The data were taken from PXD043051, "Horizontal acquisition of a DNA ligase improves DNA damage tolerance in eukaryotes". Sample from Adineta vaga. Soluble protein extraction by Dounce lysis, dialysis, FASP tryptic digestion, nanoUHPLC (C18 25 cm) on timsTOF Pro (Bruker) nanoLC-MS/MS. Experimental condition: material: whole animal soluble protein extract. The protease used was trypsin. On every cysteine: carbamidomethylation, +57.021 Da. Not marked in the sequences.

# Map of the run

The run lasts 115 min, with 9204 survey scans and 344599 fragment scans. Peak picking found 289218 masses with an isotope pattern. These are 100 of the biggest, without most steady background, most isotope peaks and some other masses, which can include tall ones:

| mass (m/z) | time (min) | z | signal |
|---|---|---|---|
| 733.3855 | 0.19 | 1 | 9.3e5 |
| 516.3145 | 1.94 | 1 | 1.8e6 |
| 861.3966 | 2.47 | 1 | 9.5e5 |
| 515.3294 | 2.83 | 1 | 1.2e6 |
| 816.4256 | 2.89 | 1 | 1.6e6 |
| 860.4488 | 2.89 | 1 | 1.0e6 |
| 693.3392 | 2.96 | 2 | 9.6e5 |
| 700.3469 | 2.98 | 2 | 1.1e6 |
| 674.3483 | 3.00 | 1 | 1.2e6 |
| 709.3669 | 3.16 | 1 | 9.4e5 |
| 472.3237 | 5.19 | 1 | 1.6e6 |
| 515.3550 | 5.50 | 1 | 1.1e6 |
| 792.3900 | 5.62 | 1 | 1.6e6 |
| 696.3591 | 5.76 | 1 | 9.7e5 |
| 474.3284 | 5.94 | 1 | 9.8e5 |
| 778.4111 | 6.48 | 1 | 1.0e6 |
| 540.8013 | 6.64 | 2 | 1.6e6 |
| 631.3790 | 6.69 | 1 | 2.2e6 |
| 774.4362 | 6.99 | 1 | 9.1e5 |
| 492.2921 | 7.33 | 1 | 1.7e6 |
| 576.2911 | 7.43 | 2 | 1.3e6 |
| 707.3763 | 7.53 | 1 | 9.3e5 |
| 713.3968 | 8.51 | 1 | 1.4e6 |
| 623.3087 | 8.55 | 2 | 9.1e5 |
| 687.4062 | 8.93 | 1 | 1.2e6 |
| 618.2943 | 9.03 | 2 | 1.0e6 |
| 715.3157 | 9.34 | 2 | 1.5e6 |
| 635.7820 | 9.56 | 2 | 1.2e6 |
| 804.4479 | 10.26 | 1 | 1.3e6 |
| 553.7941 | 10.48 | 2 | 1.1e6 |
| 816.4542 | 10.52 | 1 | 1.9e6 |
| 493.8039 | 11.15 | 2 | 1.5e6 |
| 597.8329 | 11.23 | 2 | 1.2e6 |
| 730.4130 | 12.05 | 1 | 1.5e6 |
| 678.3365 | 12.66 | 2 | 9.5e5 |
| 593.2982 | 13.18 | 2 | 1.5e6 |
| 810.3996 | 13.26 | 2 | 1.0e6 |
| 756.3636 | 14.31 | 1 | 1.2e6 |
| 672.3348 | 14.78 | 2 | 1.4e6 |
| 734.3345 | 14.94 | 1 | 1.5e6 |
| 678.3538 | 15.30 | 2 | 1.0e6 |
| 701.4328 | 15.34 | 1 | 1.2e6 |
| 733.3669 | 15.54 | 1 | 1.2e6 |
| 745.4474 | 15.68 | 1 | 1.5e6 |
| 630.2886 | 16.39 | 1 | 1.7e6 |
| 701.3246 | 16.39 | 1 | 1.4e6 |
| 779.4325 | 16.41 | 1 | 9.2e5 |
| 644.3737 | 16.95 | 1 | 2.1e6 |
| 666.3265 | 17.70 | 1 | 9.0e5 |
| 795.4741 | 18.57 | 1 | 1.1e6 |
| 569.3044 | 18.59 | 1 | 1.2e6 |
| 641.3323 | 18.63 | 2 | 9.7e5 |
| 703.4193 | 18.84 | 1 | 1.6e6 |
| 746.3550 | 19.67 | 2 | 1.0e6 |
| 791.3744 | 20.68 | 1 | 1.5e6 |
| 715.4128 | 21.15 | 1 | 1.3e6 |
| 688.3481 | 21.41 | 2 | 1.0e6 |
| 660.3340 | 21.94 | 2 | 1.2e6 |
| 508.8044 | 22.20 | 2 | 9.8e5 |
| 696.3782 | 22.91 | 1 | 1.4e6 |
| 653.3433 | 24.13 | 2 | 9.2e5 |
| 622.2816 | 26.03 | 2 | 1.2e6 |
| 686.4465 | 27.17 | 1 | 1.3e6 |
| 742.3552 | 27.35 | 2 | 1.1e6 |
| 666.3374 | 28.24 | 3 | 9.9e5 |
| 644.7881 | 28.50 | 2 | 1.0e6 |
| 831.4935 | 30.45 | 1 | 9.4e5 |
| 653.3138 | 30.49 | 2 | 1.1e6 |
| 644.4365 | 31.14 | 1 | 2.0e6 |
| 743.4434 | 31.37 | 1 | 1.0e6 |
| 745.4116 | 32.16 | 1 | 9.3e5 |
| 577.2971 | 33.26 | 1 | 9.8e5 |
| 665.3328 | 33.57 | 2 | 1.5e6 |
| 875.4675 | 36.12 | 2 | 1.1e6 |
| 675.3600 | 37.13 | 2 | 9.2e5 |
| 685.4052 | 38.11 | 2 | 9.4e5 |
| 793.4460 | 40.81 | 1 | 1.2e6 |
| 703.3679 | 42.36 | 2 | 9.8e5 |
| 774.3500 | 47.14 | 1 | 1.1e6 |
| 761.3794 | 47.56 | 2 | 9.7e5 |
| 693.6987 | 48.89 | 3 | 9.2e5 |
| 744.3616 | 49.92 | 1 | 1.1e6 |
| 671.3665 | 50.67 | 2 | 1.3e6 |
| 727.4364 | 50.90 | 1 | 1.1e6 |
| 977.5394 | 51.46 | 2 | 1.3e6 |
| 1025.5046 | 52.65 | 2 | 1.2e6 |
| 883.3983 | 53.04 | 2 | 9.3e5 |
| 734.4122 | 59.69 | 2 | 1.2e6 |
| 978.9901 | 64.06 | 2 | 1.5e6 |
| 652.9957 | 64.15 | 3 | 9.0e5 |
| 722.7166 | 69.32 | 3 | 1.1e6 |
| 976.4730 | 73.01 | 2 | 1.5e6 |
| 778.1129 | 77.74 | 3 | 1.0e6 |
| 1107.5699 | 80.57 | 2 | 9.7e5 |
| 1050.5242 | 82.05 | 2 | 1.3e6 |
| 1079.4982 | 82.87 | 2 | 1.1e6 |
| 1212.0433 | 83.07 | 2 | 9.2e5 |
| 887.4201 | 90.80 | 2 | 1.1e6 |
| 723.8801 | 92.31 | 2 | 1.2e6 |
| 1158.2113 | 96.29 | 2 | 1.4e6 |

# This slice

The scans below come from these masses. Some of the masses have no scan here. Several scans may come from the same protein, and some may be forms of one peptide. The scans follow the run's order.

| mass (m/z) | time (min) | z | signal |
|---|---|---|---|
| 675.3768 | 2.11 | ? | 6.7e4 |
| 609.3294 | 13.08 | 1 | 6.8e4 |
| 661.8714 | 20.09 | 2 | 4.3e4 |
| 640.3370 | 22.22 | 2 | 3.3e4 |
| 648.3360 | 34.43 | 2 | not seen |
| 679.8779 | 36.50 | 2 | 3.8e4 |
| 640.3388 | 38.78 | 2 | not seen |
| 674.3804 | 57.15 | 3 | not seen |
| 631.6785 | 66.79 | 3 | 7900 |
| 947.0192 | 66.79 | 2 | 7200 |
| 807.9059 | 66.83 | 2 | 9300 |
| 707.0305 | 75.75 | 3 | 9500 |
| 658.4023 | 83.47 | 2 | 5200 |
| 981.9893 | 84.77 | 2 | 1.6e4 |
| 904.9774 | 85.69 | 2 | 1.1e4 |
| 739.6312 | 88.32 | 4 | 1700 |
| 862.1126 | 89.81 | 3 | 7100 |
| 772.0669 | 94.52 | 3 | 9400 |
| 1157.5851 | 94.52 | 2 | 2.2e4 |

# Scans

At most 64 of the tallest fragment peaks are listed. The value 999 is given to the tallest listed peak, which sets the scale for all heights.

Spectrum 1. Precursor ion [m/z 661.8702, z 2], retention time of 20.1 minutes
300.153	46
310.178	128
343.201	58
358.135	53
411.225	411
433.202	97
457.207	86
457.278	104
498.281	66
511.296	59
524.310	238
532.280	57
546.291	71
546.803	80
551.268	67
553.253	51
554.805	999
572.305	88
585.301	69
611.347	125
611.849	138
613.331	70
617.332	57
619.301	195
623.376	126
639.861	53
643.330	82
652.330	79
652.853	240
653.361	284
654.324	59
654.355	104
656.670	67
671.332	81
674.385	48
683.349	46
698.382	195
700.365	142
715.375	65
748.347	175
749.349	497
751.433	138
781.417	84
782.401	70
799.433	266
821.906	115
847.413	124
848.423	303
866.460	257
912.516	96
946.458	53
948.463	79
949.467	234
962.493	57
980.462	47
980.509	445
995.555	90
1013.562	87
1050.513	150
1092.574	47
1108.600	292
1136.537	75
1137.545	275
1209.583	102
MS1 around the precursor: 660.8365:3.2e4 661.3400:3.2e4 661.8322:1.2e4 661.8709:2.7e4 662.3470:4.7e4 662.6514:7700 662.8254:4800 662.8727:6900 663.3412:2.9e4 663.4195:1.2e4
Call: TIKNDQVITYK, probability 0.99
Protein: Phosphatidate phosphatase APP1 catalytic domain-containing protein (BJG266_LOCUS8445, A0A813X2K0, Adineta steineri)
Matched peaks: 310.178 [y2+ +YK] | 411.225 [y3+ +T] | 524.310 [y4+ +I] | 623.376 [y5+ +V] | 751.433 [y6+ +Q] | 866.460 [y7+ +D] | 980.509 [y8+ +N] | 1108.600 [y9+ +K] | 554.805 [y9++] | 611.347 [y10++ +I] | 457.278 [b4+] | 572.305 [b5+ +D] | 700.365 [b6+ +Q] | 799.433 [b7+ +V] | 912.516 [b8+ +I] | 1013.562 [b9+ +T] | 962.493 [y8-H2O+] | 546.291 [y9-NH3++] | 781.417 [b7-H2O+] | 782.401 [b7-NH3+] | 995.555 [b9-H2O+] | 498.281 [b9-H2O++] | 653.361 [precursor-NH3++] | 358.135 [internal NDQ] | 457.207 [internal NDQV] | 611.849 [y10++ iso1]
Further peaks fit a co-eluting peptide: IASTTVESVNDGK, 2+, precursor 660.84. Ions: 433.202 [y4+] | 748.347 [y7+] | 847.413 [y8+] | 948.463 [y9+]

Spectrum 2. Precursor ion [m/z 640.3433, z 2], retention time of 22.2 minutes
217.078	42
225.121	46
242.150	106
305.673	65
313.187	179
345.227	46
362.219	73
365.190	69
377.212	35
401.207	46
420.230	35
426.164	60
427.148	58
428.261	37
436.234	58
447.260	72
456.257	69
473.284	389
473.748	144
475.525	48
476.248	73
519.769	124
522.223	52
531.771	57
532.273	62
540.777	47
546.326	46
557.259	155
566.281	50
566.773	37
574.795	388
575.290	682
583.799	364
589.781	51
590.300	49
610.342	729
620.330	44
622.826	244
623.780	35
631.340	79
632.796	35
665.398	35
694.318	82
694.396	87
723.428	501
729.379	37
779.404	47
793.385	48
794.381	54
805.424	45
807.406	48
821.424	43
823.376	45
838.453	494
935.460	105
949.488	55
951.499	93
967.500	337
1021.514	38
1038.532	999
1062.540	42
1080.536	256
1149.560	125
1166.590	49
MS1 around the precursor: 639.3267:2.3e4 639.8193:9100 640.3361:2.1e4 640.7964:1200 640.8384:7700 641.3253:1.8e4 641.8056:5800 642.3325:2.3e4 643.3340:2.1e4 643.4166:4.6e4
Call: not identified

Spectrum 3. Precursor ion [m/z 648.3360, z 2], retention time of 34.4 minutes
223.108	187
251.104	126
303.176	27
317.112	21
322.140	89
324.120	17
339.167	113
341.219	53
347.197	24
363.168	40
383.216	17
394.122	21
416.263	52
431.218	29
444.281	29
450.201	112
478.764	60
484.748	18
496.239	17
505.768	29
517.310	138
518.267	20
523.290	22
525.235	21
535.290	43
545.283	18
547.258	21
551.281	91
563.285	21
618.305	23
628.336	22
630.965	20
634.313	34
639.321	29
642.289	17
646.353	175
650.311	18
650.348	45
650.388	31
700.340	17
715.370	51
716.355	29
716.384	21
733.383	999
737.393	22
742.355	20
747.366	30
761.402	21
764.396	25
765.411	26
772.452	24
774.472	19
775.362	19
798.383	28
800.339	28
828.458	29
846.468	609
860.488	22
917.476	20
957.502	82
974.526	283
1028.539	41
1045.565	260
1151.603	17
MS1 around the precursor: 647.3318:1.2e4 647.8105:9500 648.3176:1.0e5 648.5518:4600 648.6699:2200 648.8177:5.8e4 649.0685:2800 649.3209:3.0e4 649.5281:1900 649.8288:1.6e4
Call: unassigned

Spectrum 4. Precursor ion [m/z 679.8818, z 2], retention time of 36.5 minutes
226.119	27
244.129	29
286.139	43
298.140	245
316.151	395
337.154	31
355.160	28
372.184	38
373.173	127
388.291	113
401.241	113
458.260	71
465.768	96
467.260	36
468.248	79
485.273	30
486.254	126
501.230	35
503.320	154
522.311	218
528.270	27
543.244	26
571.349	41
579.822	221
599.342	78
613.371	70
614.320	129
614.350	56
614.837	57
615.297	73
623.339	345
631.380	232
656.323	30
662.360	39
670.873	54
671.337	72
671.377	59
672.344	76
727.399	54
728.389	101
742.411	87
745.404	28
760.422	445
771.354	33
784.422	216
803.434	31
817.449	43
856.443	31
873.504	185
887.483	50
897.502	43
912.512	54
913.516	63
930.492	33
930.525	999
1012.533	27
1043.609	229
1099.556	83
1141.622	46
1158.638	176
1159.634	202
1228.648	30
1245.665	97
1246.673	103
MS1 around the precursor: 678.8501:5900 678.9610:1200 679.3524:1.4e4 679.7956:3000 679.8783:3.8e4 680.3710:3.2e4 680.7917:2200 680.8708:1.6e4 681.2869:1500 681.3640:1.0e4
Call: TVDLLGGSIENIK, probability 0.45; TVDLIGGSIENIK, probability 0.45
Leucine and isoleucine cannot be told apart here.
Protein: F-box domain-containing protein (BJG266_LOCUS8462, A0A813X3C5, Adineta steineri)
Matched peaks for the first candidate: 760.422 [y7+] | 817.449 [y8+ +G] | 930.525 [y9+ +L] | 465.768 [y9++] | 1043.609 [y10+ +L] | 522.311 [y10++] | 1158.638 [y11+ +D] | 579.822 [y11++] | 316.151 [b3+ +TVD] | 599.342 [b6+ +LLG] | 1099.556 [b11+] | 485.273 [y4-H2O+] | 486.254 [y4-NH3+] | 742.411 [y7-H2O+] | 912.512 [y9-H2O+] | 1141.622 [y11-NH3+] | 298.140 [b3-H2O+] | 571.349 [a6+] | 670.873 [precursor-H2O++] | 671.377 [precursor-NH3++] | 913.516 [y9-H2O+ iso1] | 1159.634 [y11+ iso1]

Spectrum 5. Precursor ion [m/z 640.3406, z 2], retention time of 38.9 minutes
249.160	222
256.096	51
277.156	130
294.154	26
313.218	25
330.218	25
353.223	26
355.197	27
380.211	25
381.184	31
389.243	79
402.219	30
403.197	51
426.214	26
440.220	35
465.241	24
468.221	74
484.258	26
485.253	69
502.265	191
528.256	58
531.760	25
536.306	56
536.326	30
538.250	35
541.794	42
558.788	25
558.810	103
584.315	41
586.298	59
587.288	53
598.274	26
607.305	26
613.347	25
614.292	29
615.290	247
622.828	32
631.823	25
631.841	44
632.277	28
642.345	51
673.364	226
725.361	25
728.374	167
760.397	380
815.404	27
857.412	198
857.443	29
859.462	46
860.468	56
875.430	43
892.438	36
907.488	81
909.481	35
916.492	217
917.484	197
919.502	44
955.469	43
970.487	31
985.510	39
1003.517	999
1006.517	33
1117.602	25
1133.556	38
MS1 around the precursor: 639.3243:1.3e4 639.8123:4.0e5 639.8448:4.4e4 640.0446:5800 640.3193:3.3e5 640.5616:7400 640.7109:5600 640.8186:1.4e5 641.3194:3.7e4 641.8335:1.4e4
Call: YISGVSHFLEK, probability 0.99
Protein: Alpha-MPP (XAT740_LOCUS28119, A0A815CQA8, Adineta ricciae)
Matched peaks: 389.243 [y3+ +LEK] | 536.306 [y4+ +F] | 673.364 [y5+ +H] | 760.397 [y6+ +S] | 859.462 [y7+ +V] | 916.492 [y8+ +G] | 1003.517 [y9+ +S] | 502.265 [y9++] | 558.810 [y10++ +I] | 277.156 [b2+ +YI] | 607.305 [b6+] | 1133.556 [b10+] | 985.510 [y9-H2O+] | 403.197 [b4-H2O+] | 249.160 [a2+] | 631.823 [precursor-NH3++] | 485.253 [internal SHFL]

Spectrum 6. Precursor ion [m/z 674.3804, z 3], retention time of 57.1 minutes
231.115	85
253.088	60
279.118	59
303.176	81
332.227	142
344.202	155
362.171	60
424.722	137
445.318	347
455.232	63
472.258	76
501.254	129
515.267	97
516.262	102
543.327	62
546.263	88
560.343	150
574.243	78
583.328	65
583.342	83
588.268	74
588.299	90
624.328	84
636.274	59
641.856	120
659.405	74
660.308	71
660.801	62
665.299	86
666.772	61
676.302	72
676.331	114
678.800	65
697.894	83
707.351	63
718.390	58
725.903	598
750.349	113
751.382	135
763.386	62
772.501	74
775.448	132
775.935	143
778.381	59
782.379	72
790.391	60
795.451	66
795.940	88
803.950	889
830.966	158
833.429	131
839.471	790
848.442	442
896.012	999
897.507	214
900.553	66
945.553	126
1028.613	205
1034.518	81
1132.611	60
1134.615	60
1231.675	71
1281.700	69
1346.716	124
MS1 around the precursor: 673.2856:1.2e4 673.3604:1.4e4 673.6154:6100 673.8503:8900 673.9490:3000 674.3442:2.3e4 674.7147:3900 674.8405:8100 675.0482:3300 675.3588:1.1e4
Call: MVLAGVGIDHQQLVDLGKK, probability 0.99
Protein: Alpha-MPP (XAT740_LOCUS28119, A0A815CQA8, Adineta ricciae)
Matched peaks: 332.227 [y3+ +GKK] | 445.318 [y4+ +L] | 560.343 [y5+ +D] | 659.405 [y6+ +V] | 772.501 [y7+ +L] | 900.553 [y8+ +Q] | 1028.613 [y9+ +Q] | 583.342 [y10++ +H] | 725.903 [y13++ +GID] | 775.448 [y14++ +V] | 803.950 [y15++ +G] | 839.471 [y16++ +A] | 896.012 [y17++ +L] | 945.553 [y18++ +V] | 231.115 [b2+ +MV] | 344.202 [b3+ +L] | 472.258 [b5+ +AG] | 795.451 [y15-NH3++] | 830.966 [y16-NH3++]

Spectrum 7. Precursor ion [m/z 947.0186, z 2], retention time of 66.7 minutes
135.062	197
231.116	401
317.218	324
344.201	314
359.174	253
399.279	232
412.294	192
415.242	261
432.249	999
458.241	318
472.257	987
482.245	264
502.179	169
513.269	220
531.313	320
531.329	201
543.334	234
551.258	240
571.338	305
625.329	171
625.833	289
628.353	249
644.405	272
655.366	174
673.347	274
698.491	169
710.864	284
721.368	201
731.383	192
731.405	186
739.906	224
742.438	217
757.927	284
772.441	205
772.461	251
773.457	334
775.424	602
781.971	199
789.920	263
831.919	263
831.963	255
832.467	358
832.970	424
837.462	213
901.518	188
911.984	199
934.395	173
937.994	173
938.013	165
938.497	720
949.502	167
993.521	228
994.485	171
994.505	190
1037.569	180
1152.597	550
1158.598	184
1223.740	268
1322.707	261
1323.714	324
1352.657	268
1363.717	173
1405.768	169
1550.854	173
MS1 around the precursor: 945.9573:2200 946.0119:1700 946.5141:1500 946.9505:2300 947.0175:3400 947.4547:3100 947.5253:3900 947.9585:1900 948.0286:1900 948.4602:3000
Relative to scan 6, the neutral mass is about 128.10 Da lighter. Shared peaks include that scan's b2+, b3+ and b5+. Shifted by that mass: that scan's y4+ to 317.218 (y3+ here), y5+ to 432.249 (y4+ here), y6+ to 531.313 (y5+ here), y7+ to 644.405 (y6+ here), y8+ to 772.461 (y7+ here).
Call: MVLAGVGIDHQQLVDLGK, probability 0.99
Protein: Alpha-MPP (XAT740_LOCUS28119, A0A815CQA8, Adineta ricciae)
Matched peaks: 317.218 [y3+ +LGK] | 432.249 [y4+ +D] | 531.313 [y5+ +V] | 644.405 [y6+ +L] | 772.461 [y7+ +Q] | 1037.569 [y9+ +HQ] | 1152.597 [y10+ +D] | 1322.707 [y12+ +GI] | 739.906 [y14++ +GV] | 775.424 [y15++ +A] | 831.963 [y16++ +L] | 231.116 [b2+ +MV] | 344.201 [b3+ +L] | 415.242 [b4+ +A] | 472.257 [b5+ +G] | 571.338 [b6+ +V] | 628.353 [b7+ +G] | 993.521 [b10+ +IDH] | 625.329 [b12++ +QQ] | 731.405 [b14++ +LV] | 731.383 [y14-NH3++] | 673.347 [b13-NH3++] | 543.334 [a6+] | 938.013 [precursor-H2O++] | 938.497 [precursor-NH3++] | 832.467 [y16++ iso1] | 832.970 [y16++ iso2] | 1323.714 [y12+ iso1]

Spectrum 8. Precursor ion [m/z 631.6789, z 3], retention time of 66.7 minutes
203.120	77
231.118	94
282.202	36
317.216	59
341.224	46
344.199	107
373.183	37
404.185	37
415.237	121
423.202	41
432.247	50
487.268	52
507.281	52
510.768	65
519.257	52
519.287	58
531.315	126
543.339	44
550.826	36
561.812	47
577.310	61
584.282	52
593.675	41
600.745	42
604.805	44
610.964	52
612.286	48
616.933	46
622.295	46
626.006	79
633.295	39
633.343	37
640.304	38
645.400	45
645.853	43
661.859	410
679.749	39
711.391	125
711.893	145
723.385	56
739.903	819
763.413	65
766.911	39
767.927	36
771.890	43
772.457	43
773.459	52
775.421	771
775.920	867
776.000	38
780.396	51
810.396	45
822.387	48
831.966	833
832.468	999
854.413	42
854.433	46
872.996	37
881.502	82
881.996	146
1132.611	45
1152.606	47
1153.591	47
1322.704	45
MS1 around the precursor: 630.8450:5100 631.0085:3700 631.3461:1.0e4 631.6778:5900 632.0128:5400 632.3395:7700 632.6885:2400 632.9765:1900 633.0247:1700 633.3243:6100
The same neutral mass as scan 7, at another charge and at about the same time. Shared peaks include that scan's y4+, y5+, y7+, y10+, y12+, y14++, y15++ and y16++.
Call: MVLAGVGIDHQQLVDLGK, probability 0.99
Protein: Alpha-MPP (XAT740_LOCUS28119, A0A815CQA8, Adineta ricciae)
Matched peaks: 317.216 [y3+ +LGK] | 432.247 [y4+ +D] | 531.315 [y5+ +V] | 772.457 [y7+ +QL] | 519.287 [y9++ +HQ] | 1152.606 [y10+ +D] | 633.343 [y11++ +I] | 1322.704 [y12+ +G] | 661.859 [y12++] | 711.391 [y13++ +V] | 739.903 [y14++ +G] | 775.421 [y15++ +A] | 831.966 [y16++ +L] | 881.502 [y17++ +V] | 231.118 [b2+ +MV] | 344.199 [b3+ +L] | 415.237 [b4+ +A] | 510.768 [y9-NH3++] | 766.911 [y15-NH3++] | 872.996 [y17-NH3++] | 780.396 [b15-NH3++] | 203.120 [a2+] | 626.006 [precursor-NH3+++] | 423.202 [internal GIDH] | 711.893 [y13++ iso1] | 775.920 [y15++ iso1] | 832.468 [y16++ iso1] | 881.996 [y17++ iso1]

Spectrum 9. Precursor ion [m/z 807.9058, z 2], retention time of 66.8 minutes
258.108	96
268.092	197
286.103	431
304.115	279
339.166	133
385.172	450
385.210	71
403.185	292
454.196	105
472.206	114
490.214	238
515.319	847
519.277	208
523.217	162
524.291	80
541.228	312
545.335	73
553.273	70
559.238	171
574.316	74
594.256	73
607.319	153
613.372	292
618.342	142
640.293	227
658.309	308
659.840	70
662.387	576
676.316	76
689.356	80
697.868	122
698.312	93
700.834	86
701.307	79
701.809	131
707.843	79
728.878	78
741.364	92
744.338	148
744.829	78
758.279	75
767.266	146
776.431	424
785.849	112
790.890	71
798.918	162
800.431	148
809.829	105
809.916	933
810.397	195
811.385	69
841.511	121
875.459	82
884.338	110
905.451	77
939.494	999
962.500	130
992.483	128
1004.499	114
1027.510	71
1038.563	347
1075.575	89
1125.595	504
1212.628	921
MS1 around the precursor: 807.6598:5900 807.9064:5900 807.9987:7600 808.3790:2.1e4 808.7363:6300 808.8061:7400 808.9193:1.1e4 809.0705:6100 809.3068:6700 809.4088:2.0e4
Call: DSTVSSVYNFPALSK, probability 0.99
Protein: Alpha-MPP (XAT740_LOCUS28119, A0A815CQA8, Adineta ricciae)
Matched peaks: 515.319 [y5+] | 662.387 [y6+ +F] | 776.431 [y7+ +N] | 939.494 [y8+ +Y] | 1038.563 [y9+ +V] | 1125.595 [y10+ +S] | 1212.628 [y11+ +S] | 304.115 [b3+ +DST] | 403.185 [b4+ +V] | 490.214 [b5+ +S] | 676.316 [b7+ +SV] | 697.868 [y13-H2O++] | 286.103 [b3-H2O+] | 385.172 [b4-H2O+] | 472.206 [b5-H2O+] | 559.238 [b6-H2O+] | 658.309 [b7-H2O+]

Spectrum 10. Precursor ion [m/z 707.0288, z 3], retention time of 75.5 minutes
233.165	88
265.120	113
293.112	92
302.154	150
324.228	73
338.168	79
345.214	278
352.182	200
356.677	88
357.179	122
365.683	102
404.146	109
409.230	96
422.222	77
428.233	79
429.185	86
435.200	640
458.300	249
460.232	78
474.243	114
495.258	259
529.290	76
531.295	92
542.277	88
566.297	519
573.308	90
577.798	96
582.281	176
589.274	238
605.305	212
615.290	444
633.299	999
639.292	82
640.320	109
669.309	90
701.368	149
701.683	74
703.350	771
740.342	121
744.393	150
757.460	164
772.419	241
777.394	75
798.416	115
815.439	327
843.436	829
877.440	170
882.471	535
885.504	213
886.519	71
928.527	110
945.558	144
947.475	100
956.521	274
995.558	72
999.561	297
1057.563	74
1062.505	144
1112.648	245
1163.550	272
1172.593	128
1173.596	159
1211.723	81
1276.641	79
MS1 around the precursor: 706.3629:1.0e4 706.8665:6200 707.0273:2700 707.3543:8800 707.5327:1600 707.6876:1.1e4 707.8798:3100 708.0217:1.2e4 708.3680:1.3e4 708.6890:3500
Call: RYDPTPLLTDMIHAAGYGK, probability 0.99
Protein: Alpha-MPP (XAT740_LOCUS28119, A0A815CQA8, Adineta ricciae)
Matched peaks: 495.258 [y5+] | 566.297 [y6+ +A] | 703.350 [y7+ +H] | 352.182 [y7++] | 947.475 [y9+ +MI] | 474.243 [y9++] | 1062.505 [y10+ +D] | 1163.550 [y11+ +T] | 582.281 [y11++] | 1276.641 [y12+ +L] | 435.200 [b3+ +RYD] | 633.299 [b5+ +PT] | 365.683 [b6++ +P] | 843.436 [b7+ +L] | 422.222 [b7++] | 956.521 [b8+ +L] | 1057.563 [b9+ +T] | 529.290 [b9++] | 1172.593 [b10+ +D] | 777.394 [b13++ +MIH] | 615.290 [b5-H2O+] | 356.677 [b6-H2O++] | 577.798 [b10-H2O++] | 605.305 [a5+] | 815.439 [a7+] | 928.527 [a8+] | 324.228 [internal PLL] | 1173.596 [b10+ iso1]

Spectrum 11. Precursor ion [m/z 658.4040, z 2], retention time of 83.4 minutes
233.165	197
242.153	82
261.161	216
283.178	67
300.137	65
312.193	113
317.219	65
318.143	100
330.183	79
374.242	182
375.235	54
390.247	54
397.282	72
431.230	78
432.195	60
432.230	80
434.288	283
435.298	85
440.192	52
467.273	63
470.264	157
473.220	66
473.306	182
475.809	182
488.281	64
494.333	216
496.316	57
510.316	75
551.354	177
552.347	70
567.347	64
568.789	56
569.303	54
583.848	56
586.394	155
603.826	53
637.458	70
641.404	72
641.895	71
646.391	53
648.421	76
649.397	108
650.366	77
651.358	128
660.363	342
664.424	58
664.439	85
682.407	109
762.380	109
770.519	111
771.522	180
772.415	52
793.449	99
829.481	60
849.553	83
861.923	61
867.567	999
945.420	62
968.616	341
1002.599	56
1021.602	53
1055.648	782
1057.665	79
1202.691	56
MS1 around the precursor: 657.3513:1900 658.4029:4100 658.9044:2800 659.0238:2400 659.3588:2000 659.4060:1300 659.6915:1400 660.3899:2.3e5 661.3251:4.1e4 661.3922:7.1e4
Call: IFSTPLALVGLGK, probability 0.99
Protein: Alpha-MPP (XAT740_LOCUS28119, A0A815CQA8, Adineta ricciae)
Matched peaks: 317.219 [y3+ +LGK] | 374.242 [y4+ +G] | 473.306 [y5+ +V] | 586.394 [y6+ +L] | 770.519 [y8+ +LA] | 867.567 [y9+ +P] | 434.288 [y9++] | 968.616 [y10+ +T] | 1055.648 [y11+ +S] | 261.161 [b2+ +IF] | 475.809 [y10-H2O++] | 330.183 [b3-H2O+] | 431.230 [b4-H2O+] | 233.165 [a2+] | 649.397 [precursor-H2O++] | 312.193 [internal TPL] | 397.282 [internal LALV] | 494.333 [internal PLALV] | 551.354 [internal PLALVG]

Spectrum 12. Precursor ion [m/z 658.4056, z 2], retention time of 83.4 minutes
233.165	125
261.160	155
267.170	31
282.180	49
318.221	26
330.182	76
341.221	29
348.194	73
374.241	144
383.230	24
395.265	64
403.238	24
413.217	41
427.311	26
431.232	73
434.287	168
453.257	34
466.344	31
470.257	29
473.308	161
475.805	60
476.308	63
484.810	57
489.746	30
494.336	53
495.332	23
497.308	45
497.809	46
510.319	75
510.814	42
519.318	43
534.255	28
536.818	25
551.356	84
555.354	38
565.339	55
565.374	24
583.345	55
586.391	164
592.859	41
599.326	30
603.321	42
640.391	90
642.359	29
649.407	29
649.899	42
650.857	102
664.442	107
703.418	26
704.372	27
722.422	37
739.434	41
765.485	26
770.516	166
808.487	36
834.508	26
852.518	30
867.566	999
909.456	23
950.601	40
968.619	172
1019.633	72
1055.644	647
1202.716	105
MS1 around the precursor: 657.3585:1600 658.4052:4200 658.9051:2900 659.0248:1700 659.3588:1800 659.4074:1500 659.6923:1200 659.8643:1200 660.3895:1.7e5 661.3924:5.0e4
Same precursor as scan 11 and at about the same time. Recurring here: scan 11's y4+, y5+, y6+, y8+, y9+, y9++, y10+ and y11+.
Call: IFSTPLALVGLGK, probability 0.99
Protein: Alpha-MPP (XAT740_LOCUS28119, A0A815CQA8, Adineta ricciae)
Matched peaks: 374.241 [y4+] | 473.308 [y5+ +V] | 586.391 [y6+ +L] | 770.516 [y8+ +LA] | 867.566 [y9+ +P] | 434.287 [y9++] | 968.619 [y10+ +T] | 484.810 [y10++] | 1055.644 [y11+ +S] | 1202.716 [y12+ +F] | 261.160 [b2+ +IF] | 348.194 [b3+ +S] | 950.601 [y10-H2O+] | 475.805 [y10-H2O++] | 519.318 [y11-H2O++] | 592.859 [y12-H2O++] | 330.182 [b3-H2O+] | 431.232 [b4-H2O+] | 233.165 [a2+] | 649.407 [precursor-H2O++] | 649.899 [precursor-NH3++] | 282.180 [internal PLA] | 341.221 [internal ALVG] | 383.230 [internal TPLA] | 395.265 [internal PLAL] | 494.336 [internal PLALV] | 551.356 [internal PLALVG] | 476.308 [y10-H2O++ iso1]

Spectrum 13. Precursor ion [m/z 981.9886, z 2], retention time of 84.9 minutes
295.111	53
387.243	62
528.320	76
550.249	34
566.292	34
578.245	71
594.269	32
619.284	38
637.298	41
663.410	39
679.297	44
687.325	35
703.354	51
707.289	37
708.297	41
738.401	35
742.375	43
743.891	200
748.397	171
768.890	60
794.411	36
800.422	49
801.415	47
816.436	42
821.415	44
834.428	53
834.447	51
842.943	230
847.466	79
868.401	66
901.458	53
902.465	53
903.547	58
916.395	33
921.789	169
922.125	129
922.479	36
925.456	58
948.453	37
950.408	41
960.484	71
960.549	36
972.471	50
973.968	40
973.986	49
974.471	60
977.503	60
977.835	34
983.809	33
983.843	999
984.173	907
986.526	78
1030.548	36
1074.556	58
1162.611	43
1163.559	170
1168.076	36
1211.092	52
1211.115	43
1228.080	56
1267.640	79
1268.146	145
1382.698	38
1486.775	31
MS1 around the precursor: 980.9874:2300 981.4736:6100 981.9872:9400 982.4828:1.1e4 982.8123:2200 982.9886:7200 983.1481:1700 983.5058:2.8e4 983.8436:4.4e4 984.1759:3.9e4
Against scan 10, this peptide measures about 156.10 Da lighter. The peaks in common include scan 10's y6+, y7+ and y11+. Shifted by that mass: that scan's b7+ to 687.325 (b6+ here), b8+ to 800.422 (b7+ here), b9+ to 901.458 (b8+ here).
Call: YDPTPLLTDMIHAAGYGK, probability 0.99
Protein: Alpha-MPP (XAT740_LOCUS28119, A0A815CQA8, Adineta ricciae)
Matched peaks: 566.292 [y6+] | 703.354 [y7+ +H] | 816.436 [y8+ +I] | 1163.559 [y11+ +TDM] | 1486.775 [y14+ +PLL] | 743.891 [y14++] | 794.411 [y15++ +T] | 842.943 [y16++ +P] | 687.325 [b6+] | 800.422 [b7+ +L] | 901.458 [b8+ +T] | 834.428 [y16-NH3++] | 902.465 [b8+ iso1]
Further peaks fit a co-eluting peptide: YMIQTYDSIVTFDIPR, 2+, precursor 981.49. Ions: 295.111 [b2+] | 637.298 [b5+] | 748.397 [y6+] | 847.466 [y7+] | 960.549 [y8+] | 1162.611 [y10+]

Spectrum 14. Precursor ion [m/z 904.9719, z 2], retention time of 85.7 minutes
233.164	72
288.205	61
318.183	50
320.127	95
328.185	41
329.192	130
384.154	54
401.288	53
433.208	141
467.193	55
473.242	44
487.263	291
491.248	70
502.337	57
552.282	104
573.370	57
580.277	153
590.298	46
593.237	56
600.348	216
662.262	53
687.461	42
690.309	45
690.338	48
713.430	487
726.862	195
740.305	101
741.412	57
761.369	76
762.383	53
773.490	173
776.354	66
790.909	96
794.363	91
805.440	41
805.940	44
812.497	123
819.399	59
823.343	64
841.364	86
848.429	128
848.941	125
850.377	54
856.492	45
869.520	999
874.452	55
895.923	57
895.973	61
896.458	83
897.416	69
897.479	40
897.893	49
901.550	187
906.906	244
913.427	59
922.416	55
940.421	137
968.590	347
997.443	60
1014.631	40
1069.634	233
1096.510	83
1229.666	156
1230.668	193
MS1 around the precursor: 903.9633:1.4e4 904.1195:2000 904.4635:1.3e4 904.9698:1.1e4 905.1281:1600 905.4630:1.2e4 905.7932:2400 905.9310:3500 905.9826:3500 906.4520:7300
Call: LFGDFCTVGVIISAGPR, probability 0.99
Protein: Alpha-MPP (XAT740_LOCUS28119, A0A815CQA8, Adineta ricciae)
Matched peaks: 329.192 [y3+ +GPR] | 487.263 [y5+ +SA] | 600.348 [y6+ +I] | 713.430 [y7+ +I] | 812.497 [y8+ +V] | 869.520 [y9+ +G] | 968.590 [y10+ +V] | 1069.634 [y11+ +T] | 1229.666 [y12+ +C] | 848.429 [y16++] | 318.183 [b3+ +LFG] | 433.208 [b4+ +D] | 580.277 [b5+ +F] | 740.305 [b6+ +C] | 940.421 [b8+ +TV] | 997.443 [b9+ +G] | 1096.510 [b10+ +V] | 823.343 [b7-H2O+] | 922.416 [b8-H2O+] | 233.164 [a2+] | 552.282 [a5+] | 895.973 [precursor-H2O++] | 896.458 [precursor-NH3++] | 467.193 [internal FGDF] | 1230.668 [y12+ iso1]

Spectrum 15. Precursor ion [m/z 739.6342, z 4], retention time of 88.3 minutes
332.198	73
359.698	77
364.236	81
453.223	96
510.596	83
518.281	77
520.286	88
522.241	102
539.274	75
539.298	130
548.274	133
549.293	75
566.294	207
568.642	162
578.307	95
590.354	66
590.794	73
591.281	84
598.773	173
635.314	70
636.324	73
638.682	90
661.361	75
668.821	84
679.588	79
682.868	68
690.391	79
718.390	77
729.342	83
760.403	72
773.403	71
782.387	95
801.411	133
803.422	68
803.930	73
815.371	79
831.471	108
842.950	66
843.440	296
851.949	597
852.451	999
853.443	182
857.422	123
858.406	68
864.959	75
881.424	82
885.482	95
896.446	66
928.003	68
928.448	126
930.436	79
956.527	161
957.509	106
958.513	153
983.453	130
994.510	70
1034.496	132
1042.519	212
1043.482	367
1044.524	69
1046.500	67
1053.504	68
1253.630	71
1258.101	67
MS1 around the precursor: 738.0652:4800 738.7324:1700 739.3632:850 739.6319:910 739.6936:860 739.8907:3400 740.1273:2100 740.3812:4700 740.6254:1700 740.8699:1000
Call: DLSHLSFGADPLPEIAHIGLGFEAPSHK, probability 0.90
Protein: Alpha-MPP (XAT740_LOCUS28119, A0A815CQA8, Adineta ricciae)
Matched peaks: 539.298 [y5+] | 1042.519 [y10+] | 578.307 [y11++ +I] | 803.422 [y15++] | 851.949 [y16++ +P] | 566.294 [b5+] | 857.422 [b8+ +SFG] | 928.448 [b9+ +A] | 1043.482 [b10+ +D] | 522.241 [b10++] | 1253.630 [b12+ +PL] | 957.509 [b18++] | 842.950 [y16-H2O++] | 843.440 [y16-NH3++] | 548.274 [b5-H2O+] | 635.314 [b6-H2O+] | 782.387 [b7-H2O+] | 803.930 [y15++ iso1] | 852.451 [y16++ iso1]

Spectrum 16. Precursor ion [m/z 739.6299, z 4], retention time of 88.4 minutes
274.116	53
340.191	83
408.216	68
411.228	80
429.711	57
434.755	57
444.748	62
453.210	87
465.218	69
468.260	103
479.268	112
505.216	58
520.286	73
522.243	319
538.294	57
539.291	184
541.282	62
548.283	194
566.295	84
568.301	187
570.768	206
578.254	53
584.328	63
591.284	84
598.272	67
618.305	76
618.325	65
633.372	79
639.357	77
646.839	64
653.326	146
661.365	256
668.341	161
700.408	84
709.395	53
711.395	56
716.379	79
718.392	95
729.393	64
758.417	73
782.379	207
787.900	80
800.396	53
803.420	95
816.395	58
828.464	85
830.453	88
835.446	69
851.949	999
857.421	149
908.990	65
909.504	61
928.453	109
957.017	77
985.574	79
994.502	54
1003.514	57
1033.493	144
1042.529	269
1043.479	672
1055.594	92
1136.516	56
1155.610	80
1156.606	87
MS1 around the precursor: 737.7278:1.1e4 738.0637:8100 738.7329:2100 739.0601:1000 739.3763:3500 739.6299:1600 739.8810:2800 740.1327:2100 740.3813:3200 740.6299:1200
Same precursor as scan 15 and at about the same time. Shared peaks include that scan's b8+, b9+, b10+, b10++, y5+, y10+, y15++ and y16++.
Call: DLSHLSFGADPLPEIAHIGLGFEAPSHK, probability 0.99
Protein: Alpha-MPP (XAT740_LOCUS28119, A0A815CQA8, Adineta ricciae)
Matched peaks: 468.260 [y4+] | 539.291 [y5+ +A] | 668.341 [y6+ +E] | 1042.529 [y10+] | 1155.610 [y11+ +I] | 646.839 [y12++ +H] | 803.420 [y15++ +EIA] | 851.949 [y16++ +P] | 568.301 [y16+++] | 957.017 [y18++ +PL] | 453.210 [b4+] | 566.295 [b5+ +L] | 653.326 [b6+ +S] | 800.396 [b7+ +F] | 857.421 [b8+ +G] | 928.453 [b9+ +A] | 1043.479 [b10+ +D] | 522.243 [b10++] | 570.768 [b11++ +P] | 548.283 [b5-H2O+] | 782.379 [b7-H2O+] | 618.305 [b12-H2O++] | 787.900 [b15-H2O++] | 661.365 [internal PEIAHI] | 1156.606 [y11+ iso1]

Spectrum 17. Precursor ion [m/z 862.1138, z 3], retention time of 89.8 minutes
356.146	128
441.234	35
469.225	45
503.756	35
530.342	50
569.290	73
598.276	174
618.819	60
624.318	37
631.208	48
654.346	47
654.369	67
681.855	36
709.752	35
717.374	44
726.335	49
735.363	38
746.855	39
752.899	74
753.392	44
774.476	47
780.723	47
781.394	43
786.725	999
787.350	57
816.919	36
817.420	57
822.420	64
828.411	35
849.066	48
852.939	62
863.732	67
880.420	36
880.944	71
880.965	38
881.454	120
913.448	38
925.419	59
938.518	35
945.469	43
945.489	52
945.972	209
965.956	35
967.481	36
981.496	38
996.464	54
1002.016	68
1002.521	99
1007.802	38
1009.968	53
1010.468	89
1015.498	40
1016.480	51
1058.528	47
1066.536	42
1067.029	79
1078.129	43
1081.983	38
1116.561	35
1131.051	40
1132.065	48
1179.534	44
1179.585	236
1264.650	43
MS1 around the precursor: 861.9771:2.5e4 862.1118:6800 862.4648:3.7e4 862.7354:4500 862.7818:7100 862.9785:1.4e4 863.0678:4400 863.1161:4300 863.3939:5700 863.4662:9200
Call: LLPEEIEGAQAAVFNEIDDLKNR, probability 0.99
Protein: Alpha-MPP (XAT740_LOCUS28119, A0A815CQA8, Adineta ricciae)
Matched peaks: 530.342 [y4+] | 1002.521 [y8+] | 1116.561 [y9+ +N] | 681.855 [y11++ +VF] | 717.374 [y12++ +A] | 752.899 [y13++ +A] | 816.919 [y14++ +Q] | 880.944 [y16++ +GA] | 945.469 [y17++ +E] | 1002.016 [y18++ +I] | 1066.536 [y19++ +E] | 1131.051 [y20++ +E] | 1179.585 [y21++ +P] | 786.725 [y21+++] | 881.454 [b8+] | 356.146 [internal PEE] | 598.276 [internal PEEIE] | 817.420 [y14++ iso1] | 1067.029 [y19++ iso1]

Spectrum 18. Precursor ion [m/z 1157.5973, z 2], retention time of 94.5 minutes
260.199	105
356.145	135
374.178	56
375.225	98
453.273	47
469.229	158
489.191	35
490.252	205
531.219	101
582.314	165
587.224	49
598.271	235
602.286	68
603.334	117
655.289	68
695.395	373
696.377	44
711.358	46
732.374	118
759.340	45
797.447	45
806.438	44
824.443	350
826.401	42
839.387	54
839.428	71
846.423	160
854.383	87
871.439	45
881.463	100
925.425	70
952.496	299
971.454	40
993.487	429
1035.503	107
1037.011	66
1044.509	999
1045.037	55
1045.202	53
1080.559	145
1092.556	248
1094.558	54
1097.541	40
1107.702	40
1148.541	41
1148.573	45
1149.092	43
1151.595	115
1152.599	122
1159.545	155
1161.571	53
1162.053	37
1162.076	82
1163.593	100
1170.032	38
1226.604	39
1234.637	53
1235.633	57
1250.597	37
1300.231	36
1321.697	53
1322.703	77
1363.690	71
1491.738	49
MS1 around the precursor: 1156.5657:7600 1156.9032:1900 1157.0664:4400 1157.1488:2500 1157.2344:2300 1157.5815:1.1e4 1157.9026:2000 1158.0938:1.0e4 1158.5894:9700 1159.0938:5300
Compared with scan 17, the neutral mass is about 270.14 Da lighter. Shared peaks include scan 17's b8+. Shifted by that mass, divided by the ion's charge: that scan's y4+ to 260.199 (y2+ here), y8+ to 732.374 (y6+ here), y9+ to 846.423 (y7+ here), y21++ to 1044.509 (y19++ here).
Call: LLPEEIEGAQAAVFNEIDDLK, probability 0.99
Protein: Alpha-MPP (XAT740_LOCUS28119, A0A815CQA8, Adineta ricciae)
Matched peaks: 260.199 [y2+ +LK] | 375.225 [y3+ +D] | 490.252 [y4+ +D] | 603.334 [y5+ +I] | 732.374 [y6+ +E] | 846.423 [y7+ +N] | 993.487 [y8+ +F] | 1092.556 [y9+ +V] | 1163.593 [y10+ +A] | 1234.637 [y11+ +A] | 1044.509 [y19++] | 453.273 [b4+] | 582.314 [b5+ +E] | 695.395 [b6+ +I] | 824.443 [b7+ +E] | 881.463 [b8+ +G] | 952.496 [b9+ +A] | 1080.559 [b10+ +Q] | 1151.595 [b11+ +A] | 1321.697 [b13+ +AV] | 1035.503 [y19-H2O++] | 806.438 [b7-H2O+] | 1148.573 [precursor-H2O++] | 1149.092 [precursor-NH3++] | 356.145 [internal PEE] | 469.229 [internal LPEE] | 598.271 [internal PEEIE] | 1152.599 [b11+ iso1] | 1235.633 [y11+ iso1] | 1322.703 [b13+ iso1]

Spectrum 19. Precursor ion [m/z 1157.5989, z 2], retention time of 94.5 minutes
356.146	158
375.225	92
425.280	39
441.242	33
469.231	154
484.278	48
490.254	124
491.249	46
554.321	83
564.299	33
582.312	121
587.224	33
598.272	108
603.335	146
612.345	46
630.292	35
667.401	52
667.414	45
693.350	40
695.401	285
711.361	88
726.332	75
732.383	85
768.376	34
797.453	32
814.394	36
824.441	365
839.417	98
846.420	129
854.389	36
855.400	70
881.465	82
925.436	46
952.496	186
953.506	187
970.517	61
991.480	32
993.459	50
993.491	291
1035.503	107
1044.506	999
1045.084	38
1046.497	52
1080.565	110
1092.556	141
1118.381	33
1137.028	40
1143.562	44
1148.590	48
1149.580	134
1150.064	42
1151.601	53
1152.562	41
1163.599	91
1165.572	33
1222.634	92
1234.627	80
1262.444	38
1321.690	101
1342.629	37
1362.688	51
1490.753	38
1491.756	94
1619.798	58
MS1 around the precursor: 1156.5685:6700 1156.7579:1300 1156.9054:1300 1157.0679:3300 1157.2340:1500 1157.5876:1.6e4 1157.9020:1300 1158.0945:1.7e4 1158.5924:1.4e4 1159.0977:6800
The same precursor as scan 18 and at about the same time. Shared peaks include that scan's y5+, y6+, y7+, y8+, y9+, y10+, y11+ and y19++.
Call: LLPEEIEGAQAAVFNEIDDLK, probability 0.99
Protein: Alpha-MPP (XAT740_LOCUS28119, A0A815CQA8, Adineta ricciae)
Matched peaks: 375.225 [y3+ +DLK] | 490.254 [y4+ +D] | 603.335 [y5+ +I] | 732.383 [y6+ +E] | 846.420 [y7+ +N] | 993.491 [y8+ +F] | 1092.556 [y9+ +V] | 1163.599 [y10+ +A] | 1234.627 [y11+ +A] | 1362.688 [y12+ +Q] | 1490.753 [y14+ +GA] | 1619.798 [y15+ +E] | 1044.506 [y19++] | 582.312 [b5+] | 695.401 [b6+ +I] | 824.441 [b7+ +E] | 881.465 [b8+ +G] | 952.496 [b9+ +A] | 1080.565 [b10+ +Q] | 1151.601 [b11+ +A] | 1222.634 [b12+ +A] | 1321.690 [b13+ +V] | 1035.503 [y19-H2O++] | 564.299 [b5-H2O+] | 554.321 [a5+] | 667.401 [a6+] | 1148.590 [precursor-H2O++] | 356.146 [internal PEE] | 469.231 [internal LPEE] | 598.272 [internal PEEIE] | 953.506 [b9+ iso1]

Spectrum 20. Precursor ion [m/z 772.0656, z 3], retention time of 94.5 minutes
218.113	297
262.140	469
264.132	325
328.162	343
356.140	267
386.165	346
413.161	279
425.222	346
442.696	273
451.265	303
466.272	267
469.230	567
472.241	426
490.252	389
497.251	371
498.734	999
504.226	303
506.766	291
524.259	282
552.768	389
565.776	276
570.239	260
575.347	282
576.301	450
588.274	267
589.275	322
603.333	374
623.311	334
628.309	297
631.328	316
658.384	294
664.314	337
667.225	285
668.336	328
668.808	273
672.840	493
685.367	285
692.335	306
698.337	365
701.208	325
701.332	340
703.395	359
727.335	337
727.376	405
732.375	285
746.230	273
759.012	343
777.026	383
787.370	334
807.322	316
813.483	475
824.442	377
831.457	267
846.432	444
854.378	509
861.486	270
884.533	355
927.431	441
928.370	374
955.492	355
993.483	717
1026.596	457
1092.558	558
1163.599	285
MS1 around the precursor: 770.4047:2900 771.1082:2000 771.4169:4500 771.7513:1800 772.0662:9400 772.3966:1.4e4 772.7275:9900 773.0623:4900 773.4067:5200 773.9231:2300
Same neutral mass as scan 18, in a different charge state and at about the same time. Recurring here: scan 18's b7+, y4+, y5+, y6+, y7+, y8+, y9+ and y10+.
Call: LLPEEIEGAQAAVFNEIDDLK, probability 0.90
Protein: Alpha-MPP (XAT740_LOCUS28119, A0A815CQA8, Adineta ricciae)
Matched peaks: 490.252 [y4+] | 603.333 [y5+ +I] | 732.375 [y6+ +E] | 846.432 [y7+ +N] | 993.483 [y8+ +F] | 497.251 [y8++] | 1092.558 [y9+ +V] | 1163.599 [y10+ +A] | 824.442 [b7+] | 472.241 [y4-H2O+] | 672.840 [y12-H2O++] | 328.162 [internal GAQA] | 386.165 [internal EGAQ] | 469.230 [internal LPEE]

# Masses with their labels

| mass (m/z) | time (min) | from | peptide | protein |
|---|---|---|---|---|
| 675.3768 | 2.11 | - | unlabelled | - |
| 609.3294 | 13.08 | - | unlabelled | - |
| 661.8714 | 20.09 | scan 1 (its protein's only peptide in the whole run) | TIKNDQVITYK | Phosphatidate phosphatase APP1 catalytic domain-containing protein (A0A813X2K0) (rests on one peptide) |
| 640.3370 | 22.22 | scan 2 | unlabelled | - |
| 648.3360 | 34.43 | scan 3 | unlabelled | - |
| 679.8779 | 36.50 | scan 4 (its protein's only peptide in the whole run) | TVDLLGGSIENIK (I or L uncertain) | F-box domain-containing protein (A0A813X3C5) (rests on one peptide) |
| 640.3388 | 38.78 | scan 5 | YISGVSHFLEK | Alpha-MPP (A0A815CQA8) |
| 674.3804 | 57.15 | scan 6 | MVLAGVGIDHQQLVDLGKK | Alpha-MPP (A0A815CQA8) |
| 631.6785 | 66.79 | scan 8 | MVLAGVGIDHQQLVDLGK | Alpha-MPP (A0A815CQA8) |
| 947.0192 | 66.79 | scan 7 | MVLAGVGIDHQQLVDLGK | Alpha-MPP (A0A815CQA8) |
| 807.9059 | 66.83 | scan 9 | DSTVSSVYNFPALSK | Alpha-MPP (A0A815CQA8) |
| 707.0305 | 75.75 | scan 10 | RYDPTPLLTDMIHAAGYGK | Alpha-MPP (A0A815CQA8) |
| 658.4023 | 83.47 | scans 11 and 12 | IFSTPLALVGLGK | Alpha-MPP (A0A815CQA8) |
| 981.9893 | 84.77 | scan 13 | YDPTPLLTDMIHAAGYGK | Alpha-MPP (A0A815CQA8) |
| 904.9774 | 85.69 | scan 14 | LFGDFCTVGVIISAGPR | Alpha-MPP (A0A815CQA8) |
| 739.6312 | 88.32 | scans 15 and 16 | DLSHLSFGADPLPEIAHIGLGFEAPSHK | Alpha-MPP (A0A815CQA8) |
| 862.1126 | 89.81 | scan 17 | LLPEEIEGAQAAVFNEIDDLKNR | Alpha-MPP (A0A815CQA8) |
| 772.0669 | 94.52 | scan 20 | LLPEEIEGAQAAVFNEIDDLK | Alpha-MPP (A0A815CQA8) |
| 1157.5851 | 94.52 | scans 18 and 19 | LLPEEIEGAQAAVFNEIDDLK | Alpha-MPP (A0A815CQA8) |

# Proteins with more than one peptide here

- Scans 5, 6, 7, 8, 9, 10, 11, 12, 13, 14, 15, 16, 17, 18, 19 and 20: 11 peptides of Alpha-MPP (XAT740_LOCUS28119, A0A815CQA8, Adineta ricciae). These scans cover residues 205-219, 255-271, 276-286, 348-389, 424-442, 476-503 and 659-671 of its 700 residues.